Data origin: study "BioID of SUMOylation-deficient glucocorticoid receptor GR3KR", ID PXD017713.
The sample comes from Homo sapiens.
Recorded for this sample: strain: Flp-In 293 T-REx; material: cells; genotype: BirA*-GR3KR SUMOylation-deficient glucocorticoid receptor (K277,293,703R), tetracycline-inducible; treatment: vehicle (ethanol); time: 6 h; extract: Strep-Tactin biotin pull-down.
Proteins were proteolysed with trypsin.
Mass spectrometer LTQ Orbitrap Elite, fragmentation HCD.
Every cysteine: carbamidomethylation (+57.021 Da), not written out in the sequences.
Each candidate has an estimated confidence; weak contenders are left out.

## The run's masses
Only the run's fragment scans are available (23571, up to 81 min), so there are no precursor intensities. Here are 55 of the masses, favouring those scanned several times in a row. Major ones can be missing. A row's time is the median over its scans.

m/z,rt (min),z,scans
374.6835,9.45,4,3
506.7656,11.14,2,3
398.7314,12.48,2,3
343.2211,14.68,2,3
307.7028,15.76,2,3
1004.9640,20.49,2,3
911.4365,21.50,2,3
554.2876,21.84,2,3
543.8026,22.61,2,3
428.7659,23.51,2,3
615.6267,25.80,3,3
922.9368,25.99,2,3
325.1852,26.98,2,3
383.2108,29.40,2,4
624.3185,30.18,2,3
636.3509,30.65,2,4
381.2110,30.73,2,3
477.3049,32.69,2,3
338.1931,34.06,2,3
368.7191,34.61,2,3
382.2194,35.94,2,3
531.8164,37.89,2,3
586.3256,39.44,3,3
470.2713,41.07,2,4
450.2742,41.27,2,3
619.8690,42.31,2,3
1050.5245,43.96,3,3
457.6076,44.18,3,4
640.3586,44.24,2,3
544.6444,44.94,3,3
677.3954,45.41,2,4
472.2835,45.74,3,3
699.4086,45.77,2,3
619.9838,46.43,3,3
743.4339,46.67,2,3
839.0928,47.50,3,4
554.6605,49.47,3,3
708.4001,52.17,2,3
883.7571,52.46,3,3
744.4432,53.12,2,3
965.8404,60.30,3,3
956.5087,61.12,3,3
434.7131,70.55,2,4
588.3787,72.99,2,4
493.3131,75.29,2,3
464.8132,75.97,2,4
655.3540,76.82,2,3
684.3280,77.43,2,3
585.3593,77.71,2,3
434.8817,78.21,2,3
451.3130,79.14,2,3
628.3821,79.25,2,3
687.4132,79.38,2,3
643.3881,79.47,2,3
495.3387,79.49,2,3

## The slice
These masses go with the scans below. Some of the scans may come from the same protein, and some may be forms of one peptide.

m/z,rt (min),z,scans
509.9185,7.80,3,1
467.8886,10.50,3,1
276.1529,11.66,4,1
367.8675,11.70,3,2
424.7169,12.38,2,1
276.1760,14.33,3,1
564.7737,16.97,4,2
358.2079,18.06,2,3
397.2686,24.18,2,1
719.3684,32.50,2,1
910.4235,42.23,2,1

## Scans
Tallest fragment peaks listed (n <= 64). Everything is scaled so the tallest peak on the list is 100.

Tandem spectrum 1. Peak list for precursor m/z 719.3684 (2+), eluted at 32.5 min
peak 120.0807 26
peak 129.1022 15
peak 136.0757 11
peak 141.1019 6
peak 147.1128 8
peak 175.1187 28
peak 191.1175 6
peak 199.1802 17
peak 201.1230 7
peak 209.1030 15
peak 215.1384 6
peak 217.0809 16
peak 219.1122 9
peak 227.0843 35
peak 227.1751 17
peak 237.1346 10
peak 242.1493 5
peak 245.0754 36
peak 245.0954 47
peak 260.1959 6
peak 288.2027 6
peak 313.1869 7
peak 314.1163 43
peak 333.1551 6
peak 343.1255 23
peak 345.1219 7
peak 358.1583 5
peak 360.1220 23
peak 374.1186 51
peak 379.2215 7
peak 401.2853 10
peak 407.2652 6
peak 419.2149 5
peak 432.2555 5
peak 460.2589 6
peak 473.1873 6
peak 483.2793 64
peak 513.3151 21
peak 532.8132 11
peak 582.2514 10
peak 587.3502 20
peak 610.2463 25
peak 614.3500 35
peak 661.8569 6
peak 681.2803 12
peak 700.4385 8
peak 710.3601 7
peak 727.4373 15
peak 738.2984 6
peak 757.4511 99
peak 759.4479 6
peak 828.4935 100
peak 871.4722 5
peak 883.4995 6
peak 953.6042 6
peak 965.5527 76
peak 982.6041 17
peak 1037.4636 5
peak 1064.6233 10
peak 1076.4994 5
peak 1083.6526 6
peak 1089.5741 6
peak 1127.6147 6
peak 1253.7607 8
Peak labels:
- y1 +R, 175.1187
- y2 +L, 288.2027
- y3 +L, 401.2853
- y5 +GE, 587.3502
- y6 +L, 700.4385
- y7 +G, 757.4511
- y8 +A, 828.4935
- y9 +H, 965.5527
- y9^2+, 483.2793
- y10 +V, 1064.6233
- y10^2+, 532.8132
- y12^2+ +EE, 661.8569
- b2 +DE, 245.0754
- b3 +E, 374.1186
- b4 +V, 473.1873
- b5 +H, 610.2463
- b6 +A, 681.2803
- b7 +G, 738.2984
- a2, 217.0809
- a5, 582.2514
- p-18^2+, 710.3601
- internal LL-28, 199.1802
- internal HA, 209.1030
- internal LL, 227.1751
- internal VH, 237.1346
- internal AGL, 242.1493
- internal EEV, 358.1583
Putative IDs:
#1 DEEVHAGLGELLR	99%
Protein: Serpin H1 (SERPINH1, P50454)

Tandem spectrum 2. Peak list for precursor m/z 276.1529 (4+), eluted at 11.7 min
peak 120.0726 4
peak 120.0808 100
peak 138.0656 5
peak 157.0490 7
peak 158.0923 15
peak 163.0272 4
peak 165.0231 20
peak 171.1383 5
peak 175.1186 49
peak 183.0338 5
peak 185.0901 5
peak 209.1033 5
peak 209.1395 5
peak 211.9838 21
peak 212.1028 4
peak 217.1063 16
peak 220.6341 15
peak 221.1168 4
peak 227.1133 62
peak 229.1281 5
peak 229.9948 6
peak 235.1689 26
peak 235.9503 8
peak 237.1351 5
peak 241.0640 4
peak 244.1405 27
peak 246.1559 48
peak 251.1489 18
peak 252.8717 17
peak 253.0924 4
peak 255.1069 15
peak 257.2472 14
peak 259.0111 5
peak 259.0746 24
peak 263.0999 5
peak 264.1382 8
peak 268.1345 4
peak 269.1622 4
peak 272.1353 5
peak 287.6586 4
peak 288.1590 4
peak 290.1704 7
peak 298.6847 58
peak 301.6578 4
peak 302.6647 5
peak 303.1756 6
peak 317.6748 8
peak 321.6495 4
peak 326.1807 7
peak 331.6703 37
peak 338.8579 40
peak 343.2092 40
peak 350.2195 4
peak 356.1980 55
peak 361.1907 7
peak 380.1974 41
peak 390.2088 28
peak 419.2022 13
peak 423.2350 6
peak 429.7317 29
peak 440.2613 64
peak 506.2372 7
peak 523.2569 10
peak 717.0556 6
Peak labels:
- y1 +R, 175.1186
- y2 +A, 246.1559
- y3 +P, 343.2092
- y4 +P, 440.2613
- y4^2+, 220.6341
- y5^2+ +R, 298.6847
- y6^2+ +D, 356.1980
- y7^2+ +F, 429.7317
- y8^3+ +R, 338.8579
- b2 +SR, 244.1405
- b4 +FD, 506.2372
- b5^2+ +R, 331.6703
- b6^2+ +P, 380.1974
- y1-17, 158.0923
- y2-17, 229.1281
- y3-17, 326.1807
- y4-17, 423.2350
- y5-17^2+, 290.1704
- b2-17, 227.1133
- internal FD, 263.0999
- internal DR, 272.1353
- internal RFD, 419.2022
- immonium F, 120.0808
Putative IDs:
#1 SRFDRPPAR	99%
Protein: Serine/arginine-rich splicing factor 7 (SRSF7, Q16629)

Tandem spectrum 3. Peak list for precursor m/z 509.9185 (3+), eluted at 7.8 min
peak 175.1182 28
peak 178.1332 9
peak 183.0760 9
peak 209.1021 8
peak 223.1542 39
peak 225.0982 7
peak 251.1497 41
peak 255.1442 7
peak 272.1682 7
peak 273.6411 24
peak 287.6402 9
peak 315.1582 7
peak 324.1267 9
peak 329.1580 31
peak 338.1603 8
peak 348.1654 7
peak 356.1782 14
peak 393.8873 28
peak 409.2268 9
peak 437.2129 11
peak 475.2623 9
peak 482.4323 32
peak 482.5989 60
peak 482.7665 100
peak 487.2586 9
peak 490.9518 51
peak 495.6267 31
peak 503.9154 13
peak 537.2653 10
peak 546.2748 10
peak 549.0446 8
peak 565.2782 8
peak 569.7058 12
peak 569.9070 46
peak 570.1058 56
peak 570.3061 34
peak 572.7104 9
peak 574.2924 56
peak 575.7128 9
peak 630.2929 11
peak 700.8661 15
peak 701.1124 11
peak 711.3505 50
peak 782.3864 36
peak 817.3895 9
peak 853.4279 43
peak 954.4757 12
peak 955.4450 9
Peak labels:
- y1 +R, 175.1182
- y2 +P, 272.1682
- y4 +QS, 487.2586
- y5 +S, 574.2924
- y6 +H, 711.3505
- y6^2+, 356.1782
- y7 +A, 782.3864
- y8 +A, 853.4279
- y9 +T, 954.4757
- y10^2+ +H, 546.2748
- b2 +HL, 251.1497
- b4 +DA, 437.2129
- b5^2+ +H, 287.6402
- b6^2+ +T, 338.1603
- b8 +AA, 817.3895
- y2-17, 255.1442
- y10-18^2+, 537.2653
- y12-18^2+, 630.2929
- b3-18, 348.1654
- b6-18^2+, 329.1580
- a2, 223.1542
- p-18^3+, 503.9154
- internal AH, 209.1021
- internal HS, 225.0982
- internal DAH, 324.1267
Putative IDs:
#1 HLDAHTAAHSQSPR	99%
Protein: Isoform 8 of SUN domain-containing protein 1 (SUN1, O94901-9)

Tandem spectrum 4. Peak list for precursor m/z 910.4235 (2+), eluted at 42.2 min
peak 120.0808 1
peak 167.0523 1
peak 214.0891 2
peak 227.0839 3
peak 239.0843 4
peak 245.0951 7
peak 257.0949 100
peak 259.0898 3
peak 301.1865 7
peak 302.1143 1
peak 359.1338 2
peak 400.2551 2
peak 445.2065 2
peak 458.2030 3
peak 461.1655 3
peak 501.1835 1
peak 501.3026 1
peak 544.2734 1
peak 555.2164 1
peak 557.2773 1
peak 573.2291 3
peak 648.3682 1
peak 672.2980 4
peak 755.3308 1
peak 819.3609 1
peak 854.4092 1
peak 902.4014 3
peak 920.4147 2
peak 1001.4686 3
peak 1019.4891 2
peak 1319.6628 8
Peak labels: no ion series assigned
Putative IDs: unidentified

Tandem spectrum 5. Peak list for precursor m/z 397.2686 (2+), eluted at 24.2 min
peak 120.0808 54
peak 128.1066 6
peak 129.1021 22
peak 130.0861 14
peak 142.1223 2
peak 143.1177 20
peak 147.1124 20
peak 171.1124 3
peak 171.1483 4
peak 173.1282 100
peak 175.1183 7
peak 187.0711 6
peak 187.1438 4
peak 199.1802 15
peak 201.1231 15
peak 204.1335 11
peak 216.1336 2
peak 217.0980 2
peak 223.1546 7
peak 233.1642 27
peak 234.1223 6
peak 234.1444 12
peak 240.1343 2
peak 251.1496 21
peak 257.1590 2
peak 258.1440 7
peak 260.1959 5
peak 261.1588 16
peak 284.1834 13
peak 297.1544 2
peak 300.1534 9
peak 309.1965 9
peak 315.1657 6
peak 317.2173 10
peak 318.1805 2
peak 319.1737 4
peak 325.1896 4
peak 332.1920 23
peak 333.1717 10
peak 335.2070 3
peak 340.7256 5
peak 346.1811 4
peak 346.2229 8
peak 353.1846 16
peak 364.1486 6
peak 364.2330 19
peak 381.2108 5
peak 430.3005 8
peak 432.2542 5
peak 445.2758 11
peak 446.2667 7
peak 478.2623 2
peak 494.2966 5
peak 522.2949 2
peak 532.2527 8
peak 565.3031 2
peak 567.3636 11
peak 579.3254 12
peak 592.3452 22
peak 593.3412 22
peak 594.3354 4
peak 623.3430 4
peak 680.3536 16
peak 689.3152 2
Peak labels:
- y1 +K, 147.1124
- y2 +G, 204.1335
- y3 +L, 317.2173
- y4 +L, 430.3005
- y5 +H, 567.3636
- y5^2+, 284.1834
- y6^2+ +L, 340.7256
- b3 +ILH, 364.2330
- y1-18, 129.1021
- y1-17, 130.0861
- b3-18, 346.2229
- a2, 199.1802
Putative IDs:
#1 ILHLLGK	90%

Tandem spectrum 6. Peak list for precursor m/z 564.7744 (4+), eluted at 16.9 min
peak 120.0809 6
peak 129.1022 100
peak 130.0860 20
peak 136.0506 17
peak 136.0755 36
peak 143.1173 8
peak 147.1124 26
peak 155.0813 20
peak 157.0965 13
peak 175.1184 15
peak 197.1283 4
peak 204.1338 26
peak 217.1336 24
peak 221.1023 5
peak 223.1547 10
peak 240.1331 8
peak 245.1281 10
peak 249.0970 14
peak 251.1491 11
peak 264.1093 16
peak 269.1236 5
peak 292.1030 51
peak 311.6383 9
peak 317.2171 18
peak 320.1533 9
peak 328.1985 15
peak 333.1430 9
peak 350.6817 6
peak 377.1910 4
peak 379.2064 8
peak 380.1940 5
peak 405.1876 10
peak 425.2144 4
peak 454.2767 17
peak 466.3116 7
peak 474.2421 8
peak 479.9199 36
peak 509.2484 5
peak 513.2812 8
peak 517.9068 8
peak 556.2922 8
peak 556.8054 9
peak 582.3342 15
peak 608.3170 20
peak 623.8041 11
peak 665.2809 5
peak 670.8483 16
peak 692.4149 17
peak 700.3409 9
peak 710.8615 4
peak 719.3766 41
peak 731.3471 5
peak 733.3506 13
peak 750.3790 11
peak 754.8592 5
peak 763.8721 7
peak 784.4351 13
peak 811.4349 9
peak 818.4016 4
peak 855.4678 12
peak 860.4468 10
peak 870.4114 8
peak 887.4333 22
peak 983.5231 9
Peak labels: no ion series assigned
Putative IDs: no reliable match

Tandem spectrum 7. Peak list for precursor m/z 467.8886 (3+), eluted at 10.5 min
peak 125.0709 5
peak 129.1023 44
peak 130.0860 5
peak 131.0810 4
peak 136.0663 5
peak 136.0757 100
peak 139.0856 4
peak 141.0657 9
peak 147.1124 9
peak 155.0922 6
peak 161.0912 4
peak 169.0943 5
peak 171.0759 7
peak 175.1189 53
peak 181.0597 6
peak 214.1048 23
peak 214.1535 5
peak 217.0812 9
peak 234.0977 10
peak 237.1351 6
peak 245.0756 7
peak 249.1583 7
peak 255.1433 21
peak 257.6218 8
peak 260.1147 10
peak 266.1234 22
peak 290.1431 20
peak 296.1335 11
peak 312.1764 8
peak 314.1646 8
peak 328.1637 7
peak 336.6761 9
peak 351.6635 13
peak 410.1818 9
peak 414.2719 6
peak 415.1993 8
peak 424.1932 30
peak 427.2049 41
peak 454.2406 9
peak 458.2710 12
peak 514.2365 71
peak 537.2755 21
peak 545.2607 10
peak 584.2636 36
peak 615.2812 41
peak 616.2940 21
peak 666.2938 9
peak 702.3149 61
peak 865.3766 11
Peak labels:
- y1 +R, 175.1189
- y2 +D, 290.1431
- y3 +H, 427.2049
- y3^2+, 214.1048
- y4 +S, 514.2365
- y4^2+, 257.6218
- y5 +T, 615.2812
- y6 +S, 702.3149
- y6^2+, 351.6635
- y7 +Y, 865.3766
- y10^3+ +HQL, 415.1993
- b3 +GTH, 296.1335
- b4 +Q, 424.1932
- b5 +L, 537.2755
- y3-17, 410.1818
- b2-18, 141.0657
- a2, 131.0810
- internal HQ, 266.1234
- immonium Y, 136.0757
Putative IDs:
#1 GTHQLYSTSHDR	99%
Protein: U3 small nucleolar RNA-interacting protein 2 (RRP9, O43818)

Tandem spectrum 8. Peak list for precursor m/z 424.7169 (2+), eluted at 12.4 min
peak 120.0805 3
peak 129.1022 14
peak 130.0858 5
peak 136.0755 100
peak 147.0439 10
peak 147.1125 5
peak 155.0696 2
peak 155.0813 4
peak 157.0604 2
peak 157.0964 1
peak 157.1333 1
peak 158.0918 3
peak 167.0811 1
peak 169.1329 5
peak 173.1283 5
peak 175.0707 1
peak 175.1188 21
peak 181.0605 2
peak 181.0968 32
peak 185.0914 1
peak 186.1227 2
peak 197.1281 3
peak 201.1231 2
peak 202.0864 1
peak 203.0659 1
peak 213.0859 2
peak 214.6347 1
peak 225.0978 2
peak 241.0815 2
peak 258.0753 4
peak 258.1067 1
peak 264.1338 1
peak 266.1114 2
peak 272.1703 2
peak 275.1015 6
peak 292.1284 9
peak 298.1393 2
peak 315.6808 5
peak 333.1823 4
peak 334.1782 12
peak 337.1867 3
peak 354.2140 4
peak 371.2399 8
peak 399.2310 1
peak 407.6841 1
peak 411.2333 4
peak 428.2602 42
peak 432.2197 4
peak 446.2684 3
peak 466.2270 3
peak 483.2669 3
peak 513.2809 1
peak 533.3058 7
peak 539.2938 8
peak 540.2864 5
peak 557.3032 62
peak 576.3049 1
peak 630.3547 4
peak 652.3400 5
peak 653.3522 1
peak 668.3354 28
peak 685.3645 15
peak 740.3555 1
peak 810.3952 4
Peak labels:
- y1 +R, 175.1188
- y3 +PV, 371.2399
- y4 +G, 428.2602
- y4^2+, 214.6347
- y5 +E, 557.3032
- y6 +Q, 685.3645
- b2 +YQ, 292.1284
- y1-17, 158.0918
- y3-17, 354.2140
- y4-17, 411.2333
- y5-18, 539.2938
- y6-17, 668.3354
- y6-18^2+, 334.1782
- b2-17, 275.1015
- a2, 264.1338
- internal GP, 155.0813
- internal PV-28, 169.1329
- internal PV, 197.1281
- internal QE, 258.1067
- immonium Y, 136.0755
Putative IDs:
#1 YQEGPVR	99%
Protein: Biotin--protein ligase (HLCS, P50747)

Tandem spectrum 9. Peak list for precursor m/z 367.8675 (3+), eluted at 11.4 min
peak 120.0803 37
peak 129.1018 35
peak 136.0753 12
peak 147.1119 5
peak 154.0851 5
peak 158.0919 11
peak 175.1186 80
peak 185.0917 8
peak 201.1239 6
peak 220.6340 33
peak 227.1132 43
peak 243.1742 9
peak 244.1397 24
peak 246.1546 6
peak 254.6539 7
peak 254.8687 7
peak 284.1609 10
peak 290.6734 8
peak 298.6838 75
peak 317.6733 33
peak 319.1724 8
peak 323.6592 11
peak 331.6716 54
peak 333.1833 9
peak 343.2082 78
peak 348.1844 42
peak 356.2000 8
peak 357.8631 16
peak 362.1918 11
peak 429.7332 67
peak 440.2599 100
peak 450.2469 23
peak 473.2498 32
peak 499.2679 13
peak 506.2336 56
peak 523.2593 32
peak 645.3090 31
The same neutral mass as scan 2, at another charge and at about the same time. The peaks in common include scan 2's y1, y2, y3, y4, y4^2+, y5^2+, y6^2+ and y7^2+.
Peak labels:
- y1 +R, 175.1186
- y2 +A, 246.1546
- y3 +P, 343.2082
- y4 +P, 440.2599
- y4^2+, 220.6340
- y5^2+ +R, 298.6838
- y6^2+ +D, 356.2000
- y7^2+ +F, 429.7332
- b2 +SR, 244.1397
- b4 +FD, 506.2336
- b5^2+ +R, 331.6716
- y1-17, 158.0919
- y8-17^2+, 499.2679
- b2-17, 227.1132
- b5-17, 645.3090
- p-17^3+, 362.1918
- immonium F, 120.0803
Putative IDs:
#1 SRFDRPPAR	99%
Protein: Serine/arginine-rich splicing factor 7 (SRSF7, Q16629)

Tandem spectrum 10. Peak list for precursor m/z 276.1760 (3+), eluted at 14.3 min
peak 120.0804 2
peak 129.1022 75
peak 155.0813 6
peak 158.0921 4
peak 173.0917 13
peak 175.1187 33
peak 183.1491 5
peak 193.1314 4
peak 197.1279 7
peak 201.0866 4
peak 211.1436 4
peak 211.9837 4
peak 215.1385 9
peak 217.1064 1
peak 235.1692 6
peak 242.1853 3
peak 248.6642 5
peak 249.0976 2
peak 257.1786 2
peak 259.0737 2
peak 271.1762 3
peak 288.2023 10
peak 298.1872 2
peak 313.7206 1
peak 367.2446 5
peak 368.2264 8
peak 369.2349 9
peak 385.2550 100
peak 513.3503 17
Peak labels:
- y1 +R, 175.1187
- y2 +L, 288.2023
- y3 +P, 385.2550
- y3^2+, 193.1314
- y4 +K, 513.3503
- y4^2+, 257.1786
- y5^2+ +L, 313.7206
- b2 +AE, 201.0866
- y1-17, 158.0921
- y2-17, 271.1762
- y3-18, 367.2446
- y3-17, 368.2264
- y4-17^2+, 248.6642
- y6-18^2+, 369.2349
- a2, 173.0917
- internal PL-28, 183.1491
- internal PL, 211.1436
- internal LK, 242.1853
Putative IDs:
#1 AELKPLR	99%
Protein: Biotin--protein ligase (HLCS, P50747)

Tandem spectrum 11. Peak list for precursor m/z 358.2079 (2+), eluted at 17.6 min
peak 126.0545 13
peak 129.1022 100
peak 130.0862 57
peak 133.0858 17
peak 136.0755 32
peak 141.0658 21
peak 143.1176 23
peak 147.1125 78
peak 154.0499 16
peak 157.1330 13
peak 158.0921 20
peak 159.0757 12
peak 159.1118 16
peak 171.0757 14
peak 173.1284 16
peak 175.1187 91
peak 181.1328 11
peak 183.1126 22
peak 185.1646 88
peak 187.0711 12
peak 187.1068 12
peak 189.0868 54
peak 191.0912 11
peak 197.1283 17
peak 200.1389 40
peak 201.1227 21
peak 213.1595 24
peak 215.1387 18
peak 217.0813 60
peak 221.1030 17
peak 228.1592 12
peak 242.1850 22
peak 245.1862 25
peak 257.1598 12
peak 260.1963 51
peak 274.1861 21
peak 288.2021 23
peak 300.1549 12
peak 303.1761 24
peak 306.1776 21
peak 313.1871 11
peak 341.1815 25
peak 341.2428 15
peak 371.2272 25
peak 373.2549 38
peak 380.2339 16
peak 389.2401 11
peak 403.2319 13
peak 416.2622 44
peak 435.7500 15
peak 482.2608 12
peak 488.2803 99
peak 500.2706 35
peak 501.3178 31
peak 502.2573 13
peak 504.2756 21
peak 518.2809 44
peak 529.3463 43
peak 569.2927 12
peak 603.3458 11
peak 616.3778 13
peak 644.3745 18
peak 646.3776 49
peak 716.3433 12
Peak labels:
- y1 +R, 175.1187
- y2 +V, 274.1861
- y3 +E, 403.2319
- y6 +LGA, 644.3745
- b4, 313.1871
- y1-17, 158.0921
- y2-17, 257.1598
- a2, 157.1330
Putative IDs:
#1 ALGAEVR	80%
Protein: Octanoyl-[acyl-carrier-protein]:protein N-octanoyltransferase LIPT2, mitochondrial (LIPT2, A6NK58), if the peptide is right

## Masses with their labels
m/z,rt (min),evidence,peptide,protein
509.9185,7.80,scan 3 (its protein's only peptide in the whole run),HLDAHTAAHSQSPR,SUN1 (rests on one peptide)
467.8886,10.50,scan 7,GTHQLYSTSHDR,RRP9
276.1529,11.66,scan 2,SRFDRPPAR,SRSF7
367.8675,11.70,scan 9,SRFDRPPAR,SRSF7
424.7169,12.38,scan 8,YQEGPVR,HLCS
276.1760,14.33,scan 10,AELKPLR,HLCS
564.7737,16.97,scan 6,unlabelled,-
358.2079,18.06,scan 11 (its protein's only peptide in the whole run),ALGAEVR (uncertain),"LIPT2, if the peptide is right (rests on one peptide)"
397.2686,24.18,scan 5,ILHLLGK,-
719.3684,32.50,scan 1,DEEVHAGLGELLR,SERPINH1
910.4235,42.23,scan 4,unlabelled,-

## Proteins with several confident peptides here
- Scans 8 and 10: 2 peptides of Biotin--protein ligase (HLCS, P50747). These scans cover residues 291-297 and 626-632 of its 726 residues.